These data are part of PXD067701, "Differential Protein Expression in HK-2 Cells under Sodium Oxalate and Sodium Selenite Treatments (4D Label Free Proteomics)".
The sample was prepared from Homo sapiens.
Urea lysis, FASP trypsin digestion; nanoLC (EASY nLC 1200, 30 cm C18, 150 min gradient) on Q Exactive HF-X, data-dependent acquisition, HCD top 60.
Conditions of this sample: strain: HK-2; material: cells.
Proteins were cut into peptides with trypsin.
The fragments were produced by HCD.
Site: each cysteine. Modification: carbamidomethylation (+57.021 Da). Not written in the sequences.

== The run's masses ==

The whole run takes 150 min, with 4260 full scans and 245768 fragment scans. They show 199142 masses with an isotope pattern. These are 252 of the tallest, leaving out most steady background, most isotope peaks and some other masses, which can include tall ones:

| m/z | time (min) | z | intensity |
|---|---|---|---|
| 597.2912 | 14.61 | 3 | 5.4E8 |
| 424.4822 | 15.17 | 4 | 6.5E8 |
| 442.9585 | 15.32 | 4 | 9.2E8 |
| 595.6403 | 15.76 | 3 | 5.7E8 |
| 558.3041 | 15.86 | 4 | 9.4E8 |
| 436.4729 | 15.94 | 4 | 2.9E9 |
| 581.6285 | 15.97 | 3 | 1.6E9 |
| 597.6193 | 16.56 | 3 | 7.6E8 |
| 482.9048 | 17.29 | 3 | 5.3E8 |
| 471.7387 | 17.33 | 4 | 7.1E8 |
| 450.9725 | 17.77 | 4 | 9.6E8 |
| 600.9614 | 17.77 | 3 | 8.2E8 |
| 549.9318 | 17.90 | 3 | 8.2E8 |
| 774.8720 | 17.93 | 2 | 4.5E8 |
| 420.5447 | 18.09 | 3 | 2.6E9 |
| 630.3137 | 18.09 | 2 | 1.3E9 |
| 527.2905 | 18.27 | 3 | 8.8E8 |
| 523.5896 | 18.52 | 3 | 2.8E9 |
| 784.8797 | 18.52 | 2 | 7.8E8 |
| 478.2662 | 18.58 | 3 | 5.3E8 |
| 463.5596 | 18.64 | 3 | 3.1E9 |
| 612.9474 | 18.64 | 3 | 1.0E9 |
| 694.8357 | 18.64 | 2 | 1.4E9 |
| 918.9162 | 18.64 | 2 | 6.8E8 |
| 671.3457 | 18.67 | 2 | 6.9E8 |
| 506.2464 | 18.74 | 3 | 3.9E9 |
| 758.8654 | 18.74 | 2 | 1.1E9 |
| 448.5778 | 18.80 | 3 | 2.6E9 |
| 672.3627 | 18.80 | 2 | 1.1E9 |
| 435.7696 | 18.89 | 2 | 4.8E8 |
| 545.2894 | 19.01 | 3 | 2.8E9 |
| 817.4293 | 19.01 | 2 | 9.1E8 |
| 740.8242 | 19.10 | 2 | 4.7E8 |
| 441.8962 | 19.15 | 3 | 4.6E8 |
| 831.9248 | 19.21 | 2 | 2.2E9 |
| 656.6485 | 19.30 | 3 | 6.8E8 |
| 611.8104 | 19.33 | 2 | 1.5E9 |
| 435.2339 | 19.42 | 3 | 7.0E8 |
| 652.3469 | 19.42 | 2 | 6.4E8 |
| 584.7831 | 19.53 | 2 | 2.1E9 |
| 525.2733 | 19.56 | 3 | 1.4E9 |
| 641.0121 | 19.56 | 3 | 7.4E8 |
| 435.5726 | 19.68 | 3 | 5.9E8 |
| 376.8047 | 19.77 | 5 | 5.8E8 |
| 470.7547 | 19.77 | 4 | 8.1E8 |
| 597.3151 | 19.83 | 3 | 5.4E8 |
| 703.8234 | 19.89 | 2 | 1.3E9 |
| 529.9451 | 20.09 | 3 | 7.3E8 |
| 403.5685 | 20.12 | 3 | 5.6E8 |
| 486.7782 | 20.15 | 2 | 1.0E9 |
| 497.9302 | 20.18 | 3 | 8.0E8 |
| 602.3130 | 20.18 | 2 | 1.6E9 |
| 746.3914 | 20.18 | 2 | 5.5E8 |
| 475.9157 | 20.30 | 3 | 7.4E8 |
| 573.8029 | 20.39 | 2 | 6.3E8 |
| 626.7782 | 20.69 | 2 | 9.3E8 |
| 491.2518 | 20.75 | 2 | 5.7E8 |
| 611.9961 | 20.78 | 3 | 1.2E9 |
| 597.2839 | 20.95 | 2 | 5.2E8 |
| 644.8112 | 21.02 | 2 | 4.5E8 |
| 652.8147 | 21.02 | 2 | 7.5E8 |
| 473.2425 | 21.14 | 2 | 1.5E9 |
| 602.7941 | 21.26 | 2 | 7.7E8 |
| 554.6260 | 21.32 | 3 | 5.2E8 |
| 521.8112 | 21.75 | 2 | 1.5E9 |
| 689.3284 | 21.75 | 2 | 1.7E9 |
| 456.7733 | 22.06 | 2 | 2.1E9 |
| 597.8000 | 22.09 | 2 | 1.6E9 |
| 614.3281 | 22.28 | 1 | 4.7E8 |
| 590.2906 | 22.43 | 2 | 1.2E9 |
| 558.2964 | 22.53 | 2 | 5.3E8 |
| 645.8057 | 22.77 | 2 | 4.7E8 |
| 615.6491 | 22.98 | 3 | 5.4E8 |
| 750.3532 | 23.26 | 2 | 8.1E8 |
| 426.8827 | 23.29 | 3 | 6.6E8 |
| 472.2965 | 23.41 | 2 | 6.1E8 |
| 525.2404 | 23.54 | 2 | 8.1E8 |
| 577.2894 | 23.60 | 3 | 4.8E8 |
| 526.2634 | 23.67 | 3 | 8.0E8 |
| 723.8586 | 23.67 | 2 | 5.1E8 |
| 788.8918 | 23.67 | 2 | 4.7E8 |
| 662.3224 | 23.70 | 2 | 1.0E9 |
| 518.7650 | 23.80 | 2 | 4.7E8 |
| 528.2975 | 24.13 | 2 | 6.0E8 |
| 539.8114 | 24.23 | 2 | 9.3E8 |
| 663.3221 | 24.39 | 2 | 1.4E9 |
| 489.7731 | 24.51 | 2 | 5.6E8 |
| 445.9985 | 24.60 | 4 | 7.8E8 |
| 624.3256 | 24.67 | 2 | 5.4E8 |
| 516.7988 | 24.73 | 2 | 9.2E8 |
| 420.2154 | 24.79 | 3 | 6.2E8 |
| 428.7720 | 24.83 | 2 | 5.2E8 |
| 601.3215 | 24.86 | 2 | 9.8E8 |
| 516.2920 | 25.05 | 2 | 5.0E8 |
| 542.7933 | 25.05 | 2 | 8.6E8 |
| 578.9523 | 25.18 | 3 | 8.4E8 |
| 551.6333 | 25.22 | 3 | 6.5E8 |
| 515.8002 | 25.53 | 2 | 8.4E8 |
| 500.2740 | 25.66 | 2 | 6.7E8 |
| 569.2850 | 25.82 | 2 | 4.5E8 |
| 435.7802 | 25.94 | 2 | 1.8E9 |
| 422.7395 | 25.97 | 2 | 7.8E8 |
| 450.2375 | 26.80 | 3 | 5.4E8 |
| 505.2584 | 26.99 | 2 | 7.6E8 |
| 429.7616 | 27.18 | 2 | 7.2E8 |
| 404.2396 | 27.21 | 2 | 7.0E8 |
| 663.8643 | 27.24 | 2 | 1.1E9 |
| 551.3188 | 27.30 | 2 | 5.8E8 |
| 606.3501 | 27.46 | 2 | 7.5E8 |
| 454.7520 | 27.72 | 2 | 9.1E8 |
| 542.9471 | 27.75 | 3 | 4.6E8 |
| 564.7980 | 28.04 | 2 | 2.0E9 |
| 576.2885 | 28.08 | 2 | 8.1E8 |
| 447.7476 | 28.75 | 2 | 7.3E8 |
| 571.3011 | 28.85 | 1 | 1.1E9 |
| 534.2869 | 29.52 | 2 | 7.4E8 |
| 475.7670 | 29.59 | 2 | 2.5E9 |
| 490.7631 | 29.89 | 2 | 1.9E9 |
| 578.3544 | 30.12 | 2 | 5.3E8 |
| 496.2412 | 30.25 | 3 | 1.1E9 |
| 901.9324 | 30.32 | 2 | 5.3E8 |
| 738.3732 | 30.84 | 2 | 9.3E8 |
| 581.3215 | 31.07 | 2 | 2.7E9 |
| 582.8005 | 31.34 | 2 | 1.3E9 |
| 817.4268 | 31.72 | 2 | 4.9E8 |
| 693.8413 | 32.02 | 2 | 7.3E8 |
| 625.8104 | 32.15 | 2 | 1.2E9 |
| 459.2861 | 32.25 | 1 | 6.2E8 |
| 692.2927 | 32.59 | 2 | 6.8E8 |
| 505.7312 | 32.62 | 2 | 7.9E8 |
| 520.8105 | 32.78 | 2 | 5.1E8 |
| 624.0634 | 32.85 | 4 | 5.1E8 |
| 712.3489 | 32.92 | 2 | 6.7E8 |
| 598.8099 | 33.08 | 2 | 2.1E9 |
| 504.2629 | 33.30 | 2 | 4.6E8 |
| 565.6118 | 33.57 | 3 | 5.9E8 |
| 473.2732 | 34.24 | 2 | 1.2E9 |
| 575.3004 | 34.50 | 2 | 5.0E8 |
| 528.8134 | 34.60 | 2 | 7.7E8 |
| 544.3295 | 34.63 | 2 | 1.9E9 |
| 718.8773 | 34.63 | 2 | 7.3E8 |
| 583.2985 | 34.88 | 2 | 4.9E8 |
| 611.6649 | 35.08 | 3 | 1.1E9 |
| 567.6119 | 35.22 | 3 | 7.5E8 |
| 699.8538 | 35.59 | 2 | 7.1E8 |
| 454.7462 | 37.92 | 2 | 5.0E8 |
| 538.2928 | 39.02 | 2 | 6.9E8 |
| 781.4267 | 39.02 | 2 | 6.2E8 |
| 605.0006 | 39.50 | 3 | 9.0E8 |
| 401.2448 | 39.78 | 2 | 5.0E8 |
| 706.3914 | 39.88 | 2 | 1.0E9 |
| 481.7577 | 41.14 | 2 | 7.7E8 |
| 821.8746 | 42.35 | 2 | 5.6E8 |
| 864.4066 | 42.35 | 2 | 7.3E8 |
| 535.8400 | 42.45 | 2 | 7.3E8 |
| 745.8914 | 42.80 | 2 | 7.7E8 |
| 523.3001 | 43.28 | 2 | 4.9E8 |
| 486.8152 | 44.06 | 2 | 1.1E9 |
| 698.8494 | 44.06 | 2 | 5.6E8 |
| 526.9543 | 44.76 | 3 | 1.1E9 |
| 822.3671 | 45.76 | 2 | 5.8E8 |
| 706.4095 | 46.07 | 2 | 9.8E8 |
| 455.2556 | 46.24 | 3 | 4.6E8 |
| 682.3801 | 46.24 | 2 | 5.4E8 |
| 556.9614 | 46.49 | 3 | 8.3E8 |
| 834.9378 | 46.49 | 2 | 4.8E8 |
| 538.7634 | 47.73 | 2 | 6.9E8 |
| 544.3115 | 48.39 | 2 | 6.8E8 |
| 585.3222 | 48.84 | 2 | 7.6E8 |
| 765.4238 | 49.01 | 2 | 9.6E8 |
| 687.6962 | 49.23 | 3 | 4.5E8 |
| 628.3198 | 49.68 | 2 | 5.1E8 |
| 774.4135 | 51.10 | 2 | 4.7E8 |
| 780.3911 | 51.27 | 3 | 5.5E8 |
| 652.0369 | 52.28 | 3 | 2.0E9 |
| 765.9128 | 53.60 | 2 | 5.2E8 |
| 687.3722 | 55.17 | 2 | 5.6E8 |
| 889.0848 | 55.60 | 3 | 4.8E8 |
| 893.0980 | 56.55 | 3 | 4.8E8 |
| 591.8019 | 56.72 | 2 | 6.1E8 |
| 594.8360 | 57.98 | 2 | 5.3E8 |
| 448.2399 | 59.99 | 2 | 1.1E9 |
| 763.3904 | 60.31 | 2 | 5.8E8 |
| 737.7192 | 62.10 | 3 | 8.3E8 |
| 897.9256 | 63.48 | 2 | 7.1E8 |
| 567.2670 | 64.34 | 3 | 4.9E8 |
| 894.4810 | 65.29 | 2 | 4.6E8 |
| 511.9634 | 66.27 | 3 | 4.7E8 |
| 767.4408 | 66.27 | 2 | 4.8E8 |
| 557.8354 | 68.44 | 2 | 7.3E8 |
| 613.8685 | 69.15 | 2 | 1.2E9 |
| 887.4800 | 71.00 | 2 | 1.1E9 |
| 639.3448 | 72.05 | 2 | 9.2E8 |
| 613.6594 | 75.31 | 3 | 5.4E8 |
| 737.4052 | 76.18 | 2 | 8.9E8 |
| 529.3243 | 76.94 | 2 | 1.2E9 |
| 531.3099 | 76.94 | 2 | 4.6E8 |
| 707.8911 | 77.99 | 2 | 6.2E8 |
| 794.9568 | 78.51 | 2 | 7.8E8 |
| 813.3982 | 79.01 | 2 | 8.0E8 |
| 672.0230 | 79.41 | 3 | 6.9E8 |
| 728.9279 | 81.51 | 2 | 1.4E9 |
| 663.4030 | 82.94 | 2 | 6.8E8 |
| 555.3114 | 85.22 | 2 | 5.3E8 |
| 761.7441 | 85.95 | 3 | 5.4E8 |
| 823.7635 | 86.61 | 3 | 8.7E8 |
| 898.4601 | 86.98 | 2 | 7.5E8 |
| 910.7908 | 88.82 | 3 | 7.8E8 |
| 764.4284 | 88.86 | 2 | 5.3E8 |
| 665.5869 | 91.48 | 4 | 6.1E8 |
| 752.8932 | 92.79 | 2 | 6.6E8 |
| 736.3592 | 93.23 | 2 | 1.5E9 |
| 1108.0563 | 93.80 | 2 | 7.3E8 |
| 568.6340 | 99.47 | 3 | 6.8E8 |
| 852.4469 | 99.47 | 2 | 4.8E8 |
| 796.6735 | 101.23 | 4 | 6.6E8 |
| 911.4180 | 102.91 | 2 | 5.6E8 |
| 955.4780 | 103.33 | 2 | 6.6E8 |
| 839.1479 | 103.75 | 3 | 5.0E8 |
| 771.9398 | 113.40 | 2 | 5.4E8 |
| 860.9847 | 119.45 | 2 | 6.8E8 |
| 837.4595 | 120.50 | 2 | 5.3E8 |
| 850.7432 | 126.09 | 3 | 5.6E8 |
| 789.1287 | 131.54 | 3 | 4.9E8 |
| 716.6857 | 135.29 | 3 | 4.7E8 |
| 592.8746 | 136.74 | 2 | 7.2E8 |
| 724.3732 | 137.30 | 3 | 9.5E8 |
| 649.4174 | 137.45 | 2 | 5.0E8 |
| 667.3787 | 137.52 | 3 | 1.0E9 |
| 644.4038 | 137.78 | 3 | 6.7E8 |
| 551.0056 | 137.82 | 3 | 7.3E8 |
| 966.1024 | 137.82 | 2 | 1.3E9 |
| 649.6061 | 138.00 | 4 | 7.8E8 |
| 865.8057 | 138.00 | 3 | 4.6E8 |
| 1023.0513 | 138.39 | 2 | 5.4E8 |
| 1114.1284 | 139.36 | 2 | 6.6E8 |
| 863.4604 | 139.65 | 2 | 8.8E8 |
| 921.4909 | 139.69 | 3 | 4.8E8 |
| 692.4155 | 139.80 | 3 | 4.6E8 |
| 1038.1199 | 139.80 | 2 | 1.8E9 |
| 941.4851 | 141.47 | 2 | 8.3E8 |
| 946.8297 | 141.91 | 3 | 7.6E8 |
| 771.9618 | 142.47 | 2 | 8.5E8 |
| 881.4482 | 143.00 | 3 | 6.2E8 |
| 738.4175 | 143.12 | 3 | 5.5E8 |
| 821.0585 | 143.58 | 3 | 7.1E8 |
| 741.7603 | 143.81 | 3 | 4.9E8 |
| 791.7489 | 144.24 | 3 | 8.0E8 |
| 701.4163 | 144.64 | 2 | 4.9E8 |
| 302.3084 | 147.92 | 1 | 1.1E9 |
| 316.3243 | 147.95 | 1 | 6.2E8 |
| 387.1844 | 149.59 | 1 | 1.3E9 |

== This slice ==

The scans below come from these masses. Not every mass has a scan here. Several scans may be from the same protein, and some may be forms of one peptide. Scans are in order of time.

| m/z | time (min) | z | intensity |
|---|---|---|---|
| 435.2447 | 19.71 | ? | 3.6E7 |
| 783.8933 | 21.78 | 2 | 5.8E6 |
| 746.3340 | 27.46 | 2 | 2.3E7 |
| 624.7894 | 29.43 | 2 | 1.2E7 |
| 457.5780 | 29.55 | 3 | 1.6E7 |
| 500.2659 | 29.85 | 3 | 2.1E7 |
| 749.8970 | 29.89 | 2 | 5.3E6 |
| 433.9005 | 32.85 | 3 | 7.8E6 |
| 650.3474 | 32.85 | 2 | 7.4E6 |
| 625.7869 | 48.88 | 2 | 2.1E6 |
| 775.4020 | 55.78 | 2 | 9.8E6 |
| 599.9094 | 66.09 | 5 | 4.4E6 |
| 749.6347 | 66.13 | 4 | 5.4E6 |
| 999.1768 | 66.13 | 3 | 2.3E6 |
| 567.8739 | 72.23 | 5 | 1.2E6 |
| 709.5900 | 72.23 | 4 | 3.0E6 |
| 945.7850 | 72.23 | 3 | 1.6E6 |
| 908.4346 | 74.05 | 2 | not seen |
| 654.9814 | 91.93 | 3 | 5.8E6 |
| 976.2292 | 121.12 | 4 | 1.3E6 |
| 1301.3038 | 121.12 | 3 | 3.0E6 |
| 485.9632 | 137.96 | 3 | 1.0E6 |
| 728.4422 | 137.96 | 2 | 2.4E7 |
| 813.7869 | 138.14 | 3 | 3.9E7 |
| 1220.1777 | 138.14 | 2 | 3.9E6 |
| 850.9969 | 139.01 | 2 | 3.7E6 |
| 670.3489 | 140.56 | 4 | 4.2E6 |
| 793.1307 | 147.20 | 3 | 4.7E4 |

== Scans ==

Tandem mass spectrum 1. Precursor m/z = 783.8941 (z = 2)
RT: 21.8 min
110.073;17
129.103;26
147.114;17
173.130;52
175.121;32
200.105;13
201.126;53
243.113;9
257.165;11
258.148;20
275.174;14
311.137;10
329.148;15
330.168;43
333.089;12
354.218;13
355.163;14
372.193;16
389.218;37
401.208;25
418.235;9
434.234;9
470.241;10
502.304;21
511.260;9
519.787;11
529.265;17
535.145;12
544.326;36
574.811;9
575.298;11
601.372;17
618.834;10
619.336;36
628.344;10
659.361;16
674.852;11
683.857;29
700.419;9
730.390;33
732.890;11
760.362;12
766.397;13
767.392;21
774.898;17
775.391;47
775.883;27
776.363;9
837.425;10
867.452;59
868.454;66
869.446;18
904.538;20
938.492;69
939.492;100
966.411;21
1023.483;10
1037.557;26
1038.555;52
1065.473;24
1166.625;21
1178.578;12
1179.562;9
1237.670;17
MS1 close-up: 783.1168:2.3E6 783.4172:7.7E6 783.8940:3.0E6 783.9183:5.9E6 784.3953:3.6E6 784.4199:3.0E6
Peptide: CGDSDKGFVVINQK (0.99)
Protein: T-complex protein 1 subunit zeta (CCT6A, P40227)
Assignments: y1-H2O 129.103; y1 147.114; y2-H2O 257.165; y2-NH3 258.148; y2 275.174; b3 333.089; y3-NH3 372.193; y3 389.218; y4 502.304; b5 535.145; y5 601.372; y8 904.538; b9 966.411; b10 1065.473; b11 1178.578

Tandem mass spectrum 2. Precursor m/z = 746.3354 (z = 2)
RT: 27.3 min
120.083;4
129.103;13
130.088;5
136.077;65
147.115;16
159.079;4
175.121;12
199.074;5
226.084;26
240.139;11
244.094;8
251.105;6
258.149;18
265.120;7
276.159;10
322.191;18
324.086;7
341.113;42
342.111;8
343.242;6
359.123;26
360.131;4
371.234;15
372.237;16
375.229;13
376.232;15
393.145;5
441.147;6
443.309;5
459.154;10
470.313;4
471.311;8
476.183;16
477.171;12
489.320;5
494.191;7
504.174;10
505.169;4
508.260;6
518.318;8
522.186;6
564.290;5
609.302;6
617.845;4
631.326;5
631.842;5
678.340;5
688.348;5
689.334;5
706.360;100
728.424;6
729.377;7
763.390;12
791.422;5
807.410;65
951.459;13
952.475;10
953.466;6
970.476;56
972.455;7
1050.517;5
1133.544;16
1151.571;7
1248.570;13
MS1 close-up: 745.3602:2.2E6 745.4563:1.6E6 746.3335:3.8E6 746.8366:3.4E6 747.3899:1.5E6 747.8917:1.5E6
Peptide: ENDYYTPTGEFR (0.99)
Protein: Dolichyl-diphosphooligosaccharide--protein glycosyltransferase subunit STT3A (STT3A, P46977)
Assignments: Imm-F 120.083; Imm-Y 136.077; int(TG) 159.079; y1 175.121; b2-H2O 226.084; b2 244.094; int(YT) 265.120; y2 322.191; b3-H2O 341.113; b3 359.123; int(NDY) 393.145; a4 494.191; b4-H2O 504.174; b4-NH3 505.169; y4 508.260; b4 522.186; y5 609.302; y6-H2O 688.348; y6-NH3 689.334; y6 706.360; y7 807.410; y8-H2O 952.475; y8 970.476; y9 1133.544; y10 1248.570

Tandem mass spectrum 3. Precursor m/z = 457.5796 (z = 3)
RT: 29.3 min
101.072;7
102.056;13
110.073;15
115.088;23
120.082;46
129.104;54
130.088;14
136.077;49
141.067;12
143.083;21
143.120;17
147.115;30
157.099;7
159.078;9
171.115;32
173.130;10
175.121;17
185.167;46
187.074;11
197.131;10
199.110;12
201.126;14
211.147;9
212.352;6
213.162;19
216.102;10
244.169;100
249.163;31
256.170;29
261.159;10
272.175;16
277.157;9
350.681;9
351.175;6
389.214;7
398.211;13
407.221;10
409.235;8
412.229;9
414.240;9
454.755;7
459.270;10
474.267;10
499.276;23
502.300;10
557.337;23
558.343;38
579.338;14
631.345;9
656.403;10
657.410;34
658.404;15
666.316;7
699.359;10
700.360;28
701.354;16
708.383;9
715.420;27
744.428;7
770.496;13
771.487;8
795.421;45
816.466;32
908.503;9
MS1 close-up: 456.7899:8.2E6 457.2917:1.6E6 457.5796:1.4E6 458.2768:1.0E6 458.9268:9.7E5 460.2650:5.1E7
Peptide: ADLYISEGLHPR (0.99)
Protein: T-complex protein 1 subunit zeta (CCT6A, P40227) (or a close relative)
Assignments: Imm-E 102.056; Imm-H 110.073; Imm-Y 136.077; a2 159.078; y1 175.121; b2 187.074; y2 272.175; y7++ 398.211; y3 409.235; y8++ 454.755; y5 579.338; y6 708.383; y7 795.421; y8 908.503

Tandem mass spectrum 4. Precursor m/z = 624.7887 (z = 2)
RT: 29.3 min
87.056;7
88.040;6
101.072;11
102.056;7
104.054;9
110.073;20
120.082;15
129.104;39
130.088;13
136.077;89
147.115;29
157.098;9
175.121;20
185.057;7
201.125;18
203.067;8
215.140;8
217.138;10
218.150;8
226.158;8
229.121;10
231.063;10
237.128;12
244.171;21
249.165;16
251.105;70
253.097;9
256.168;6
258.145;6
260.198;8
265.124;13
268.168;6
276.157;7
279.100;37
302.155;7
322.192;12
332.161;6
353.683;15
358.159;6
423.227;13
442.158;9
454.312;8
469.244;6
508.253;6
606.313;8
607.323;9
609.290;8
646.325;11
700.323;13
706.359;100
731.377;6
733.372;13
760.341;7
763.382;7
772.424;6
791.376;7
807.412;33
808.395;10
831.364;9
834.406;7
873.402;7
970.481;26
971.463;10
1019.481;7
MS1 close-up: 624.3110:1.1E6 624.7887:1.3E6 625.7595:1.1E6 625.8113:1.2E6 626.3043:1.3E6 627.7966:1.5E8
Compared with scan 2, the neutral mass is about 243.09 Da lighter. The peaks in common include scan 2's y1, y2, y4, y6, y7 and y8. Shifted by that mass: scan 2's b4 to 279.100 (b2 here).
Peptide: DYYTPTGEFR (0.99)
Protein: Dolichyl-diphosphooligosaccharide--protein glycosyltransferase subunit STT3A (STT3A, P46977)
Assignments: a1 88.040; Imm-E 102.056; Imm-F 120.082; Imm-Y 136.077; y1 175.121; a2 251.105; int(YT) 265.124; b2 279.100; y2 322.192; y6++ 353.683; b3 442.158; y4 508.253; y6 706.359; y7 807.412; y8 970.481

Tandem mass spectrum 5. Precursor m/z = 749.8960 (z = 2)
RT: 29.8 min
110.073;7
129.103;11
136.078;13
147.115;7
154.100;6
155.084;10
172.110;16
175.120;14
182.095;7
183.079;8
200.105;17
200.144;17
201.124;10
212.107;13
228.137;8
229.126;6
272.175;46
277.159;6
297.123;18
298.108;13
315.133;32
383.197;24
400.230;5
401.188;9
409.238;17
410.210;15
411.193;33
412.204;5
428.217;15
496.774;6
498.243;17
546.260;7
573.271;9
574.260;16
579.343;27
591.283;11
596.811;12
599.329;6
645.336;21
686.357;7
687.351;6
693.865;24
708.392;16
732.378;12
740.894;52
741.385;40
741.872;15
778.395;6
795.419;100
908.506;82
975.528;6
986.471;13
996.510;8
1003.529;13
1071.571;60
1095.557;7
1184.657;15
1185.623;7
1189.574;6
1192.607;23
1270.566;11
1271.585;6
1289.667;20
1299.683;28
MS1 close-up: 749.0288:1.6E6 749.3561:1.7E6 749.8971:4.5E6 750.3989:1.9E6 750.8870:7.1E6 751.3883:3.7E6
Against scan 3, this peptide measures about 128.06 Da heavier. Recurring here: scan 3's y1, y2, y3, y5, y6, y7 and y8. Shifted by that mass: that scan's b2 to 315.133 (b3 here).
Peptide: QADLYISEGLHPR (0.99)
Protein: T-complex protein 1 subunit zeta (CCT6A, P40227) (or a close relative)
Assignments: Imm-H 110.073; Imm-Y 136.078; a2 172.110; y1 175.120; b2-H2O 182.095; b2-NH3 183.079; b2 200.105; int(IS) 201.124; y2 272.175; int(LY) 277.159; b3-H2O 297.123; b3-NH3 298.108; b3 315.133; y3 409.238; b4-H2O 410.210; b4-NH3 411.193; b4 428.217; b5-H2O 573.271; b5-NH3 574.260; y5 579.343; b5 591.283; b6-H2O 686.357; y6 708.392; p-H2O++ 740.894; p-NH3++ 741.385; y7-NH3 778.395; y7 795.419; y8 908.506; y9 1071.571; y10 1184.657; y11 1299.683

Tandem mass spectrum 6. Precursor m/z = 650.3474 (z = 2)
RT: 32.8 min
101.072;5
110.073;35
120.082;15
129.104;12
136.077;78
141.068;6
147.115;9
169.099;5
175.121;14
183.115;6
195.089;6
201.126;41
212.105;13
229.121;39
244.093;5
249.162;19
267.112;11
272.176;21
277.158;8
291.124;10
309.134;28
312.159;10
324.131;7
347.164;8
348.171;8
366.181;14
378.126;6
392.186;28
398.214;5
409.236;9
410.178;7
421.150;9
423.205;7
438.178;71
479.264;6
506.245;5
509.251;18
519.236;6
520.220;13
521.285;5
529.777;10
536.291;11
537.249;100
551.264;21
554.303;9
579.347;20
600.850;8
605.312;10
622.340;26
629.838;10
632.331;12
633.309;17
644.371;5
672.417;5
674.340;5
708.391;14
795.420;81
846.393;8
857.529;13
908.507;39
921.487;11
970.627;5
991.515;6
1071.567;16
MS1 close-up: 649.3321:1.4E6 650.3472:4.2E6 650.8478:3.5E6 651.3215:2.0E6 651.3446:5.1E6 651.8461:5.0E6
Relative to scan 3, this peptide measures about 71.04 Da lighter. Shared peaks include that scan's y1, y2, y3, y5, y6, y7, y7++ and y8.
Peptide: DLYISEGLHPR (0.99)
Protein: T-complex protein 1 subunit zeta (CCT6A, P40227) (or a close relative)
Assignments: Imm-H 110.073; Imm-Y 136.077; y1 175.121; a2 201.126; b2 229.121; int(LY-CO) 249.162; y2 272.176; int(LY) 277.158; b3 392.186; y7++ 398.214; y3 409.236; y9++ 536.291; y5 579.347; y6 708.391; y7 795.420; y8 908.507; y9 1071.567

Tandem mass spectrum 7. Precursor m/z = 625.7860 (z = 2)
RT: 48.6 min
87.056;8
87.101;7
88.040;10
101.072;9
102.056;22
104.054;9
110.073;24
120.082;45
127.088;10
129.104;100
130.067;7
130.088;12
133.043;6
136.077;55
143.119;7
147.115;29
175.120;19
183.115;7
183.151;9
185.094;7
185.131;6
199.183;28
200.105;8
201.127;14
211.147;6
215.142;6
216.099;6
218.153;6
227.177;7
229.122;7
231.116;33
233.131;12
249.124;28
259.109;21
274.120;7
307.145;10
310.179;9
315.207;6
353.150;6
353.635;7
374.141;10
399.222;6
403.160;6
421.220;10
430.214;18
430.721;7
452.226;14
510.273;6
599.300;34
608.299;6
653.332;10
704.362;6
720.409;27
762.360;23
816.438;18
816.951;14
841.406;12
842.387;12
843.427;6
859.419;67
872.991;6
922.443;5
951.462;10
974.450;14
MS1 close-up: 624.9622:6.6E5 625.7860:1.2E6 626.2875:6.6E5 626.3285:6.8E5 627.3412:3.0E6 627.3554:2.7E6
Peptide: EFDPYFNYR (0.99)
Protein: Dolichyl-diphosphooligosaccharide--protein glycosyltransferase subunit STT3A (STT3A, P46977)
Assignments: Imm-N 87.056; Imm-D 88.040; a1 102.056; Imm-F 120.082; Imm-Y 136.077; y1 175.120; a2 249.124; b2-H2O 259.109; b3-H2O 374.141; y6++ 430.214; y3 452.226; y4 599.300; y5 762.360; y6-NH3 842.387; y6 859.419; y7 974.450

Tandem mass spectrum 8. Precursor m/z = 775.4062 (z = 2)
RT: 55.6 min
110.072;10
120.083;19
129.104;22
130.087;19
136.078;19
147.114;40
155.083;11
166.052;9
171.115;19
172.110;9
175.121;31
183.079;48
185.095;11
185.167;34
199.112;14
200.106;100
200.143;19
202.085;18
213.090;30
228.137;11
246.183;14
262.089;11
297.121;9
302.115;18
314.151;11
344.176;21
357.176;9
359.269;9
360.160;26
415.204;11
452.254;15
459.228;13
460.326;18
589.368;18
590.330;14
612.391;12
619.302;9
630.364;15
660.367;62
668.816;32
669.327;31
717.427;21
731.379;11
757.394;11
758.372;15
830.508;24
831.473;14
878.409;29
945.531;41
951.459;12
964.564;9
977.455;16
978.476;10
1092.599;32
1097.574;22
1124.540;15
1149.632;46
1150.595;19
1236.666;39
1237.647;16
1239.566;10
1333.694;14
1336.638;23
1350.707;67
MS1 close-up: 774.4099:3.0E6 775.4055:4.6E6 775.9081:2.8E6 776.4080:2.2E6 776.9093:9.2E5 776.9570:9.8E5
Peptide: AQNSGFDLQETLVK (0.99)
Protein: T-complex protein 1 subunit zeta (CCT6A, P40227)
Assignments: Imm-F 120.083; y1-H2O 129.104; y1-NH3 130.087; y1 147.114; a2 172.110; b2-NH3 183.079; b2 200.106; y2 246.183; b3-NH3 297.121; b3 314.151; y3 359.269; y4 460.326; y5 589.368; y6 717.427; y13-NH3++ 731.379; y7 830.508; y8 945.531; y9 1092.599; y10 1149.632; y11 1236.666; y12-NH3 1333.694; y12 1350.707

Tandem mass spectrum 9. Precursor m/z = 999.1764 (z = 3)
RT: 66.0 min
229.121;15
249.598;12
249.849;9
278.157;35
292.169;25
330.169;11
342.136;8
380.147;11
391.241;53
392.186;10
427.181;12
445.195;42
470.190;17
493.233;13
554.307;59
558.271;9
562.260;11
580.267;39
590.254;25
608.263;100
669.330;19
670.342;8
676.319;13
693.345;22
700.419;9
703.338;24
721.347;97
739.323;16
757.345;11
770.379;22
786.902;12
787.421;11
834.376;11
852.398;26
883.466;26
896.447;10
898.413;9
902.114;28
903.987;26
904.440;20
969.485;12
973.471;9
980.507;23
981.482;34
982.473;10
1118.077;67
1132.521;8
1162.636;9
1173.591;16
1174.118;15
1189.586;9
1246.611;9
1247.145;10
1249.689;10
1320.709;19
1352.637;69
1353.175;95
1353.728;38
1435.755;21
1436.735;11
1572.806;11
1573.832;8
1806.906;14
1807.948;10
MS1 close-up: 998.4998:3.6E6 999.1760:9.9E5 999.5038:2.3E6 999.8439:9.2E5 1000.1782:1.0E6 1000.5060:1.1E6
Peptide: YKPDEQPSLMPHHDASTFTINIALNR (0.90)
Protein: Procollagen-lysine,2-oxoglutarate 5-dioxygenase 1 (PLOD1, Q02809)
Assignments: b2 292.169; y6 700.419; b12-H2O++ 703.338; y14++ 786.902; y17++ 969.485; y20++ 1118.077; y10 1162.636; y21-NH3++ 1173.591; y22++ 1246.611; y11 1249.689; y12 1320.709; y24++ 1352.637; y13 1435.755; y14 1572.806; y16 1806.906

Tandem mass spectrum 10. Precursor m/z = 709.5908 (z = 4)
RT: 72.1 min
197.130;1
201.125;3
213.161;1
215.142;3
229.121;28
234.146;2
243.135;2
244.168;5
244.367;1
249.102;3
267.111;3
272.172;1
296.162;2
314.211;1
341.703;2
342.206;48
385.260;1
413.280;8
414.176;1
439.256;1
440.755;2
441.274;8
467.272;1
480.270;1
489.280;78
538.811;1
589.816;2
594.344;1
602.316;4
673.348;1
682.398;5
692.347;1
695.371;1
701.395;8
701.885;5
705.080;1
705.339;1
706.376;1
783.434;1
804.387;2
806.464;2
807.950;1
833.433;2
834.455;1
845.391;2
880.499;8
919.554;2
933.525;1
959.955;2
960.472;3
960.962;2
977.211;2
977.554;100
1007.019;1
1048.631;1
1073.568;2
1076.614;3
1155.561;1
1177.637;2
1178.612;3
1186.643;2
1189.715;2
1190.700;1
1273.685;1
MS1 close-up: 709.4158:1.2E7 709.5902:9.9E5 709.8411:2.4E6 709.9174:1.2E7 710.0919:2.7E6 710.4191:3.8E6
Peptide: EHFINYLTQCHCYHVAEFELPK (0.60)
Protein: Immunoglobulin-binding protein 1 (IGBP1, P78318), if the peptide is right
Assignments: y2 244.168; b2-H2O 249.102; b2 267.111; b3 414.176; p-H2O++++ 705.080; p-NH3++++ 705.339; b6 804.387; y7 833.433; y13++ 845.391; y15++ 959.955

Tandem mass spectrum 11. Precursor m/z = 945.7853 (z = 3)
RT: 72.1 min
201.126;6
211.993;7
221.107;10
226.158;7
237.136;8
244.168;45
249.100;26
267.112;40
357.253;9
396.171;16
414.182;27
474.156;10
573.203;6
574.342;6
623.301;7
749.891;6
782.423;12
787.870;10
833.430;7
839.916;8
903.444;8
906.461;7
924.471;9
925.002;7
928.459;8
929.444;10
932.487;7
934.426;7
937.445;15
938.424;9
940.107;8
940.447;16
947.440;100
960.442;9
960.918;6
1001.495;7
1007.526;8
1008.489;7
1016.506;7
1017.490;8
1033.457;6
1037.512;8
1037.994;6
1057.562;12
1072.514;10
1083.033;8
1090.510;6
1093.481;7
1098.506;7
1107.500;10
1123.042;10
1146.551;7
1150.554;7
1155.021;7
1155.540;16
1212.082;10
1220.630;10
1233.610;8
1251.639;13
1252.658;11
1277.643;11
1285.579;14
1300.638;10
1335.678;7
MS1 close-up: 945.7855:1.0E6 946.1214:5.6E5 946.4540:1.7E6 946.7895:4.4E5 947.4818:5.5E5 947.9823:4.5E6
Peptide: EHFINYLTQCHCYHVAEFELPK (0.90)
Protein: Immunoglobulin-binding protein 1 (IGBP1, P78318)
Assignments: y2-H2O 226.158; y2 244.168; b2-H2O 249.100; b2 267.112; y3 357.253; b3-H2O 396.171; b3 414.182; b5-H2O 623.301; p-NH3+++ 940.107; p-NH3+++ isotope 940.447; b8-NH3 1001.495; b17-NH3++ 1093.481; b9 1146.551; y18++ 1155.021

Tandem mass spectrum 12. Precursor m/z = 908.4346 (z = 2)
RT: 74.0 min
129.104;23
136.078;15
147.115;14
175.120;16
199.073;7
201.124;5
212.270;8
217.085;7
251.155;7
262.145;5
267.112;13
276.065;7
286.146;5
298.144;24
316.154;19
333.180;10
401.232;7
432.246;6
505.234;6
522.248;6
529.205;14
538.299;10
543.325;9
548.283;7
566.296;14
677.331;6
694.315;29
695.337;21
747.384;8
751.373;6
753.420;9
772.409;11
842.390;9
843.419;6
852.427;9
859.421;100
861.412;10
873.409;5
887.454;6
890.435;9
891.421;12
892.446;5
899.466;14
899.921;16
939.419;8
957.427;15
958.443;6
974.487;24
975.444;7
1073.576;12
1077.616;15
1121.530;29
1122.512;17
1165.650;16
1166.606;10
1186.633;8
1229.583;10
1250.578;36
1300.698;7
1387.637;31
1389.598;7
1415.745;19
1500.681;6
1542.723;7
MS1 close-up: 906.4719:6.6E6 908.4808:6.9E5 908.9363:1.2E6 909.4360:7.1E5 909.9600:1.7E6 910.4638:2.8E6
Peptide: ESVIHEFDPYFNYR (0.99)
Protein: Dolichyl-diphosphooligosaccharide--protein glycosyltransferase subunit STT3A (STT3A, P46977)
Assignments: Imm-Y 136.078; y1 175.120; b2-H2O 199.073; b2 217.085; b3-H2O 298.144; b3 316.154; int(HEFD) 529.205; a5 538.299; b5-H2O 548.283; b5 566.296; b6-H2O 677.331; y10++ 694.315; b6 695.337; b7 842.390; y6 859.421; p-NH3++ 899.921; b8-H2O 939.419; b8 957.427; y8 1121.530; y9 1250.578; y10 1387.637; y11 1500.681

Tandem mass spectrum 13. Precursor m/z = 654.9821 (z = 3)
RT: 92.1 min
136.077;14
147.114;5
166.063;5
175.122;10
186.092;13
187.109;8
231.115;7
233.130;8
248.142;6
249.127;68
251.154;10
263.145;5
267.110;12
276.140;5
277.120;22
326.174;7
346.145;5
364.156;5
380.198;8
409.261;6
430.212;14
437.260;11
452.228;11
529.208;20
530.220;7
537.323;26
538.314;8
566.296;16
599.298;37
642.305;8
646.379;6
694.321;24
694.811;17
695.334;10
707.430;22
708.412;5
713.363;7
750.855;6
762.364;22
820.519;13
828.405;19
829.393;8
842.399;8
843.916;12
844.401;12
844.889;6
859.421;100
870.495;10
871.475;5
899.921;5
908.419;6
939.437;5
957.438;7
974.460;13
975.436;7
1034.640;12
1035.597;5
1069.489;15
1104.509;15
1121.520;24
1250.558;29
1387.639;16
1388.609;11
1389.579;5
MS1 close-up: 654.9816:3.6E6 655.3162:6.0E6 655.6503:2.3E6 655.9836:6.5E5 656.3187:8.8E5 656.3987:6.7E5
Against scan 12, the neutral mass is about 147.07 Da heavier. Recurring here: that scan's y1, y6, y8, y9, y10 and y10++. Moved by the same mass: that scan's b2 to 364.156 (b3 here), b5 to 713.363 (b6 here), b6 to 842.399 (b7 here), b8 to 1104.509 (b9 here).
Peptide: FESVIHEFDPYFNYR (0.99)
Protein: Dolichyl-diphosphooligosaccharide--protein glycosyltransferase subunit STT3A (STT3A, P46977)
Assignments: Imm-Y 136.077; y1 175.122; int(SV) 187.109; a2 249.127; int(IH) 251.154; int(HE) 267.110; b2 277.120; b3-H2O 346.145; b3 364.156; int(IHE) 380.198; y6++ 430.212; y3 452.228; int(HEFD) 529.208; y4 599.298; y10++ 694.321; b6 713.363; y11++ 750.855; y5 762.364; b7 842.399; y13++ 843.916; y6 859.421; y14-NH3++ 899.921; y14++ 908.419; y7 974.460; b9 1104.509; y8 1121.520; y9 1250.558; y10 1387.639

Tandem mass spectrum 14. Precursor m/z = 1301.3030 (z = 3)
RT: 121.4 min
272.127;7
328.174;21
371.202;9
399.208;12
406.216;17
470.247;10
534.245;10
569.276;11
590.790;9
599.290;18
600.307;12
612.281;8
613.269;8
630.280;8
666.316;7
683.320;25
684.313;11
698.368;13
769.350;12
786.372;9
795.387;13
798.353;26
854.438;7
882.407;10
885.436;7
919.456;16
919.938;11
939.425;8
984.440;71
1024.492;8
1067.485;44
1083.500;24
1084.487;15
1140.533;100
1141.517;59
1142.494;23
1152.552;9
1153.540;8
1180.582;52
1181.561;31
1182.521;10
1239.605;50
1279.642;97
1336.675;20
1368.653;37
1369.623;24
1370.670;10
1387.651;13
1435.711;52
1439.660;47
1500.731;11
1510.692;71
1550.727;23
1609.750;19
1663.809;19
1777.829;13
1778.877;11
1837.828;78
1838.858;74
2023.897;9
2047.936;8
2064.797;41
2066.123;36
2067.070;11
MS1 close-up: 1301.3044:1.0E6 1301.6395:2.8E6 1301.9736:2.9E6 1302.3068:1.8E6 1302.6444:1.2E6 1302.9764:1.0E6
Peptide: IQAEHSESGQLVGVDLNTGEPMVAAEVGVWDNYCVK (0.99)
Protein: T-complex protein 1 subunit zeta (CCT6A, P40227)
Assignments: int(GVD) 272.127; int(PMV) 328.174; int(PMVA) 399.208; y3 406.216; int(PMVAA) 470.247; b10++ 534.245; y4 569.276; b11++ 590.790; int(PMVAAE) 599.290; b6 666.316; y5 683.320; y6 798.353; b8 882.407; y16++ 919.456; b9 939.425; y7 984.440; b20-NH3++ 1024.492; b10 1067.485; y8 1083.500; y9 1140.533; b11 1180.582; y10 1239.605; b12 1279.642; b13 1336.675; y11 1368.653; b14 1435.711; y12 1439.660; y13 1510.692; b15 1550.727; y14 1609.750; b16 1663.809; y16 1837.828; y18 2023.897; b20-NH3 2047.936

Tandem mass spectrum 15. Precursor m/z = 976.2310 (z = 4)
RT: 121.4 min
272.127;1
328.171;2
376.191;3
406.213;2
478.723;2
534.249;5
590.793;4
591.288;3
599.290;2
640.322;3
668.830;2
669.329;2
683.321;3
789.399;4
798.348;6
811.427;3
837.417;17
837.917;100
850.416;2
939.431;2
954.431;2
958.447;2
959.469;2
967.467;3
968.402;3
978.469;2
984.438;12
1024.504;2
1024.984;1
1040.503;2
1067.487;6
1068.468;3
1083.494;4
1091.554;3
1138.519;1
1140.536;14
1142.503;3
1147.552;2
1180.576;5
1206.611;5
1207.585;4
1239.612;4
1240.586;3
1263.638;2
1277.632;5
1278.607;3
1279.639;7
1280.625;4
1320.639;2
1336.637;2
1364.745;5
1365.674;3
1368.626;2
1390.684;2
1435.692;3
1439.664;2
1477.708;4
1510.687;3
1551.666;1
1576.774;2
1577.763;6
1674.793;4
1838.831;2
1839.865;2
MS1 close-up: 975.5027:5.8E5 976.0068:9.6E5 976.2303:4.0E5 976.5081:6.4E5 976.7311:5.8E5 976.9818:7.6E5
The same neutral mass as scan 14, at another charge and at about the same time. The peaks in common include that scan's y5, y6, y7, y8, y9, y11, y12 and y13.
Peptide: IQAEHSESGQLVGVDLNTGEPMVAAEVGVWDNYCVK (0.90)
Protein: T-complex protein 1 subunit zeta (CCT6A, P40227)
Assignments: int(GVD) 272.127; int(PMV) 328.171; y3 406.213; b10++ 534.249; b11++ 590.793; int(PMVAAE) 599.290; b12++ 640.322; b13++ 668.830; b13++ isotope 669.329; y5 683.321; y6 798.348; b9 939.431; b19-H2O++ 959.469; y7 984.438; b10 1067.487; y8 1083.494; b22-NH3++ 1138.519; y9 1140.536; b11 1180.576; b12 1279.639; b13 1336.637; y11 1368.626; b14 1435.692; y12 1439.664; y13 1510.687

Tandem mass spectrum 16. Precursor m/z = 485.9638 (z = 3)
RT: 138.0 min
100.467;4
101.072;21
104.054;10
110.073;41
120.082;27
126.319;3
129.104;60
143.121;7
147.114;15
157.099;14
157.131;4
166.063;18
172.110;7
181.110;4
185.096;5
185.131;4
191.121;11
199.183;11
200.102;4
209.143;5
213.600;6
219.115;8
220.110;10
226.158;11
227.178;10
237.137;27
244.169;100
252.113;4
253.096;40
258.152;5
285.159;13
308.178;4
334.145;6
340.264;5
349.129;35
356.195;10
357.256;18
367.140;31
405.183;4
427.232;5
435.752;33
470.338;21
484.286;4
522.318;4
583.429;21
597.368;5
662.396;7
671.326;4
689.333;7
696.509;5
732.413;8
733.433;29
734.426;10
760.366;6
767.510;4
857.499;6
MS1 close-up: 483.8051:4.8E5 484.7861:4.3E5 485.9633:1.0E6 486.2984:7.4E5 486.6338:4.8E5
Peptide: GVQAFADALLIIPK (0.99)
Protein: T-complex protein 1 subunit zeta (CCT6A, P40227) (or a close relative)
Assignments: Imm-Q 101.072; Imm-F 120.082; a2 129.104; y1 147.114; b2 157.099; int(AL) 185.131; int(AF-CO) 191.121; int(LL-CO) 199.183; int(AF) 219.115; y2-H2O 226.158; int(LL) 227.178; y2 244.169; b3 285.159; int(FAD) 334.145; int(LLI) 340.264; b4 356.195; y3 357.256; int(AFAD) 405.183; y4 470.338; y5 583.429; b7-H2O 671.326; b7 689.333; y6 696.509; b8 760.366

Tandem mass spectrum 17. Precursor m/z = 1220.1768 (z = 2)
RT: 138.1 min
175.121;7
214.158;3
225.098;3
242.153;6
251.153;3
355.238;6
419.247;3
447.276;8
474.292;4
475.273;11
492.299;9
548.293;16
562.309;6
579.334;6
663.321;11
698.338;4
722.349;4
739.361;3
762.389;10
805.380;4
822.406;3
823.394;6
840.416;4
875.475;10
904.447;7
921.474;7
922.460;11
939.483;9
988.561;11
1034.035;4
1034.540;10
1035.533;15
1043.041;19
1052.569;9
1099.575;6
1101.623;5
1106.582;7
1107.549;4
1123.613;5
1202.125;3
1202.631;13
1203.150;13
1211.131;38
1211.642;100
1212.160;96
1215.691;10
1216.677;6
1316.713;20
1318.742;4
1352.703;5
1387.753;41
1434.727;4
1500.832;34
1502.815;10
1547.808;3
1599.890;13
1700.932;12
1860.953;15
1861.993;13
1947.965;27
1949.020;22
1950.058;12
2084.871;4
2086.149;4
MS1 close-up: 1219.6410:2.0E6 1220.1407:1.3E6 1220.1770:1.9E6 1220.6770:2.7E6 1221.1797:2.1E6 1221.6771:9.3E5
Peptide: QLLHSCTVIATNILLVDEIMR (0.99)
Protein: T-complex protein 1 subunit zeta (CCT6A, P40227) (or a close relative)
Assignments: y1 175.121; a2 214.158; b2 242.153; int(LH) 251.153; b3 355.238; y3 419.247; b4-H2O 474.292; b4-NH3 475.273; b4 492.299; y4 548.293; b10++ 562.309; b5 579.334; y5 663.321; b6-NH3 722.349; b6 739.361; y6 762.389; b7-H2O 822.406; b7-NH3 823.394; b7 840.416; y7 875.475; b8-H2O 921.474; b8-NH3 922.460; b8 939.483; y8 988.561; y18-H2O++ 1034.035; b9-H2O 1034.540; b9-NH3 1035.533; y18++ 1043.041; b9 1052.569; y9 1101.623; b10-NH3 1106.582; b10 1123.613; p-NH3++ 1211.642; y10 1215.691; y11 1316.713; y12 1387.753; b13-NH3 1434.727; y13 1500.832

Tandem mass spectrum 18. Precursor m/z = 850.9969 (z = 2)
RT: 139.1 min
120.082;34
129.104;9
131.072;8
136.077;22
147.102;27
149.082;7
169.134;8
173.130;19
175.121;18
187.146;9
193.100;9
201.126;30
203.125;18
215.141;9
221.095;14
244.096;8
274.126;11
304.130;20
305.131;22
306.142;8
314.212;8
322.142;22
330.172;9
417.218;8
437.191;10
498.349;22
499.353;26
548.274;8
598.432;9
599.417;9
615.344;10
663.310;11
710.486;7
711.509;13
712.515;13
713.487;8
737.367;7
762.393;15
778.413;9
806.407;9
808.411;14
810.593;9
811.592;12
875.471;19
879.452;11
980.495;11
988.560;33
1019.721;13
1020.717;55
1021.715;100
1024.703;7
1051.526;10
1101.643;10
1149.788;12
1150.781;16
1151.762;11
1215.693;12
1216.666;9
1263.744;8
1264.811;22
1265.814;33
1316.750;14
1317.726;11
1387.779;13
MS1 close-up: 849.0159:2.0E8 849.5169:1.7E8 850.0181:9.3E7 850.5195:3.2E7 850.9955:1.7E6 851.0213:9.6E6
Against scan 17, the neutral mass is about 738.36 Da lighter. Recurring here: that scan's y1, y6, y7, y8, y9, y10 and y12. Shifted by that mass: scan 17's b8 to 201.126 (b2 here), b9 to 314.212 (b3 here).
Peptide: TVIATNILLVDEIMR (0.99)
Protein: T-complex protein 1 subunit zeta (CCT6A, P40227) (or a close relative)
Assignments: a2 173.130; y1 175.121; b2 201.126; b3 314.212; y6 762.393; y7 875.471; y8 988.560; y9 1101.643; y10 1215.693; y11 1316.750; y12 1387.779

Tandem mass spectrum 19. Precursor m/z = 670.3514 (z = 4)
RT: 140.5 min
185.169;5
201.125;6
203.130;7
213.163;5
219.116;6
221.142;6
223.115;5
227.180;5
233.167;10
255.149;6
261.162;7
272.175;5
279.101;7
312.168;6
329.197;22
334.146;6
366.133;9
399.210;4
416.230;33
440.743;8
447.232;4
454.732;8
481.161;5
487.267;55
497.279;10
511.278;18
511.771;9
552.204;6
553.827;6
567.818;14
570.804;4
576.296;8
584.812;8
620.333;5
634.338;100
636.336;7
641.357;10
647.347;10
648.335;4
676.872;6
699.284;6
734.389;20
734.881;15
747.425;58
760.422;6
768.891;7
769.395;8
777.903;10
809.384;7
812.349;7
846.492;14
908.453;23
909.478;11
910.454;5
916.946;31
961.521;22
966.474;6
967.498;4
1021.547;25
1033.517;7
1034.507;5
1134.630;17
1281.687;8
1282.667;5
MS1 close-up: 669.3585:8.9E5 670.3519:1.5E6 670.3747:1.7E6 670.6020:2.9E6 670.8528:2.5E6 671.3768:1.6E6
Peptide: HADKEDLVILFADSYDVLFASGPR (0.99)
Protein: Procollagen-lysine,2-oxoglutarate 5-dioxygenase 1 (PLOD1, Q02809)
Assignments: int(LV-CO) 185.169; int(LV) 213.163; int(FA) 219.116; int(LF-CO) 233.167; y2-NH3 255.149; int(LF) 261.162; y2 272.175; int(YD) 279.101; y3-NH3 312.168; y3 329.197; int(FAD) 334.146; int(DSY) 366.133; y4 416.230; int(LFAD) 447.232; b8++ 454.732; int(DSYD) 481.161; y5 487.267; b9++ 511.278; b10++ 567.818; y6 634.338; b11++ 641.357; b12++ 676.872; b13++ 734.389; y7 747.425; b14-H2O++ 768.891; b14-NH3++ 769.395; b14++ 777.903; b7 809.384; y8 846.492; b8 908.453; b16++ 916.946; y9 961.521; b17++ 966.474; b9 1021.547; b10 1134.630; b11 1281.687

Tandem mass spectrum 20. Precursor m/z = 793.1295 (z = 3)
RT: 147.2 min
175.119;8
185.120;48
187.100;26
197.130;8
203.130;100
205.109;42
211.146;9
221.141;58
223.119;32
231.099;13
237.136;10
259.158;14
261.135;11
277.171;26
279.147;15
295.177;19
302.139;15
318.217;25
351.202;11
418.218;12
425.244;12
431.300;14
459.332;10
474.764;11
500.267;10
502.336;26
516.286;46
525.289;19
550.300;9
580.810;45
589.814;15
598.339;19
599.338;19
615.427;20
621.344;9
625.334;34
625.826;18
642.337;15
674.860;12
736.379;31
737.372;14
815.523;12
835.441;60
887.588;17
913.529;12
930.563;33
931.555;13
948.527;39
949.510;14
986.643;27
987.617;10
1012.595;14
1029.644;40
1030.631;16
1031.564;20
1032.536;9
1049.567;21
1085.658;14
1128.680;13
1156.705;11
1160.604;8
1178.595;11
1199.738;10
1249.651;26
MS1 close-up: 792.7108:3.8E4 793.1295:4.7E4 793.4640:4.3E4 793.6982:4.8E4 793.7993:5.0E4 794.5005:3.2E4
Peptide: VHAELADVLTEAVVDSILAIK(carb)K (0.90)
Protein: T-complex protein 1 subunit zeta (CCT6A, P40227)
Assignments: int(TE) 231.099; b2 237.136; int(TEA) 302.139; y2 318.217; b8++ 418.218; y3 431.300; b9++ 474.764; y4 502.336; b10-H2O++ 516.286; b10++ 525.289; b5 550.300; b11-H2O++ 580.810; b11++ 589.814; y5 615.427; b6 621.344; b12++ 625.334; b13++ 674.860; b7 736.379; y7 815.523; b8 835.441; y8-NH3 913.529; y8 930.563; b9 948.527; y9-NH3 1012.595; y9 1029.644; b10-H2O 1031.564; b10 1049.567; y10 1128.680; b11-H2O 1160.604; b11 1178.595; y11 1199.738; b12 1249.651

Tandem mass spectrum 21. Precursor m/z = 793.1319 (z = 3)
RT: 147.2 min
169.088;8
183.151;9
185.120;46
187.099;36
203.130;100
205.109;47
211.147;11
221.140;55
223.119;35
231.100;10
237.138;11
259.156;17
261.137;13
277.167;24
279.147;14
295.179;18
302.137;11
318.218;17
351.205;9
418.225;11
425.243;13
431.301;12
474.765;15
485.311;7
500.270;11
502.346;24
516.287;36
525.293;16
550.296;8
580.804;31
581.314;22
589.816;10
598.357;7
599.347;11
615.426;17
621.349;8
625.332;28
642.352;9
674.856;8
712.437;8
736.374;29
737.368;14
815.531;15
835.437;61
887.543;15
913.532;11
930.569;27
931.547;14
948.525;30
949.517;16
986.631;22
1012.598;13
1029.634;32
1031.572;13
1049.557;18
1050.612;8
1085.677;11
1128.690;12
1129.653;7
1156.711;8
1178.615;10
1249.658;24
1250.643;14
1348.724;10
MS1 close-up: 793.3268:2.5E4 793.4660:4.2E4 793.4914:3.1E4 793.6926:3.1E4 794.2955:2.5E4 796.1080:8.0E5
Same precursor as scan 20 and at about the same time. The peaks in common include scan 20's y2, y3, y4, y5, y7, y8, y9 and y10.
Peptide: VHAELADVLTEAVVDSILAIK(carb)K (0.90)
Protein: T-complex protein 1 subunit zeta (CCT6A, P40227)
Assignments: int(TE) 231.100; b2 237.138; int(TEA) 302.137; y2 318.218; b8++ 418.225; y3 431.301; b9++ 474.765; y4-NH3 485.311; y4 502.346; b10-H2O++ 516.287; b10++ 525.293; b5 550.296; b11-H2O++ 580.804; b11++ 589.816; y5 615.426; b6 621.349; b12++ 625.332; b13++ 674.856; b7 736.374; y7 815.531; b8 835.437; y8-NH3 913.532; y8 930.569; b9 948.525; y9-NH3 1012.598; y9 1029.634; b10-H2O 1031.572; b10 1049.557; y10 1128.690; b11 1178.615; b12 1249.658; b13 1348.724

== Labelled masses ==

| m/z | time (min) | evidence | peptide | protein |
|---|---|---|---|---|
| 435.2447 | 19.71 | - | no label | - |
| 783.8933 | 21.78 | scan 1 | CGDSDKGFVVINQK | CCT6A |
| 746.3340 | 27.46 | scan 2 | ENDYYTPTGEFR | STT3A |
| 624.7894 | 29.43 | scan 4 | DYYTPTGEFR | STT3A |
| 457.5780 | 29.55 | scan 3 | ADLYISEGLHPR | CCT6A (or a close relative) |
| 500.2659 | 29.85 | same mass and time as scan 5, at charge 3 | QADLYISEGLHPR | CCT6A (or a close relative) |
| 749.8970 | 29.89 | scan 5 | QADLYISEGLHPR | CCT6A (or a close relative) |
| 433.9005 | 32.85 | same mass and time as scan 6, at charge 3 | DLYISEGLHPR | CCT6A (or a close relative) |
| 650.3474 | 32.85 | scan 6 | DLYISEGLHPR | CCT6A (or a close relative) |
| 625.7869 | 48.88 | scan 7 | EFDPYFNYR | STT3A |
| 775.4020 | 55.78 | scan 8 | AQNSGFDLQETLVK | CCT6A |
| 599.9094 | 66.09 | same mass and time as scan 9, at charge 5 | YKPDEQPSLMPHHDASTFTINIALNR | PLOD1 |
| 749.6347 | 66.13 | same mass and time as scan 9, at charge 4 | YKPDEQPSLMPHHDASTFTINIALNR | PLOD1 |
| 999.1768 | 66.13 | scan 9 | YKPDEQPSLMPHHDASTFTINIALNR | PLOD1 |
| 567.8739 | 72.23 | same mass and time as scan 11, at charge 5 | EHFINYLTQCHCYHVAEFELPK | IGBP1 |
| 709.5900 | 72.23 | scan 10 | EHFINYLTQCHCYHVAEFELPK (uncertain) | IGBP1, if the peptide is right |
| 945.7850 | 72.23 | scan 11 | EHFINYLTQCHCYHVAEFELPK | IGBP1 |
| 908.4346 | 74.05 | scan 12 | ESVIHEFDPYFNYR | STT3A |
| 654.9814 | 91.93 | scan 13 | FESVIHEFDPYFNYR | STT3A |
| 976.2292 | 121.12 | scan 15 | IQAEHSESGQLVGVDLNTGEPMVAAEVGVWDNYCVK | CCT6A |
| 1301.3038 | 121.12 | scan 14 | IQAEHSESGQLVGVDLNTGEPMVAAEVGVWDNYCVK | CCT6A |
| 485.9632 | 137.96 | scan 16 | GVQAFADALLIIPK | CCT6A (or a close relative) |
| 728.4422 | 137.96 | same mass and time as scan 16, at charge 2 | GVQAFADALLIIPK | CCT6A (or a close relative) |
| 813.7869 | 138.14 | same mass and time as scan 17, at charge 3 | QLLHSCTVIATNILLVDEIMR | CCT6A (or a close relative) |
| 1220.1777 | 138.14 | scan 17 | QLLHSCTVIATNILLVDEIMR | CCT6A (or a close relative) |
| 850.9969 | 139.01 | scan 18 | TVIATNILLVDEIMR | CCT6A (or a close relative) |
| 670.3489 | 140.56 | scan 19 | HADKEDLVILFADSYDVLFASGPR | PLOD1 |
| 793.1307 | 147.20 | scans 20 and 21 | VHAELADVLTEAVVDSILAIK(carb)K | CCT6A |

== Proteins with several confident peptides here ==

- Scans 1, 3, 5, 6, 8, 14, 15, 16, 17, 18, 20 and 21: 10 peptides of T-complex protein 1 subunit zeta (CCT6A, P40227). These scans cover residues 105-117, 160-181, 282-295, 436-449, 452-501 and 503-523 of its 531 residues. 6 of the peptides could also come from a close relative.
- Scans 2, 4, 7, 12 and 13: 5 peptides of Dolichyl-diphosphooligosaccharide--protein glycosyltransferase subunit STT3A (STT3A, P46977). These scans cover residues 41-55 and 614-625 of its 705 residues.
- Scans 9 and 19: 2 peptides of Procollagen-lysine,2-oxoglutarate 5-dioxygenase 1 (PLOD1, Q02809). These scans cover residues 88-111 and 645-670 of its 727 residues.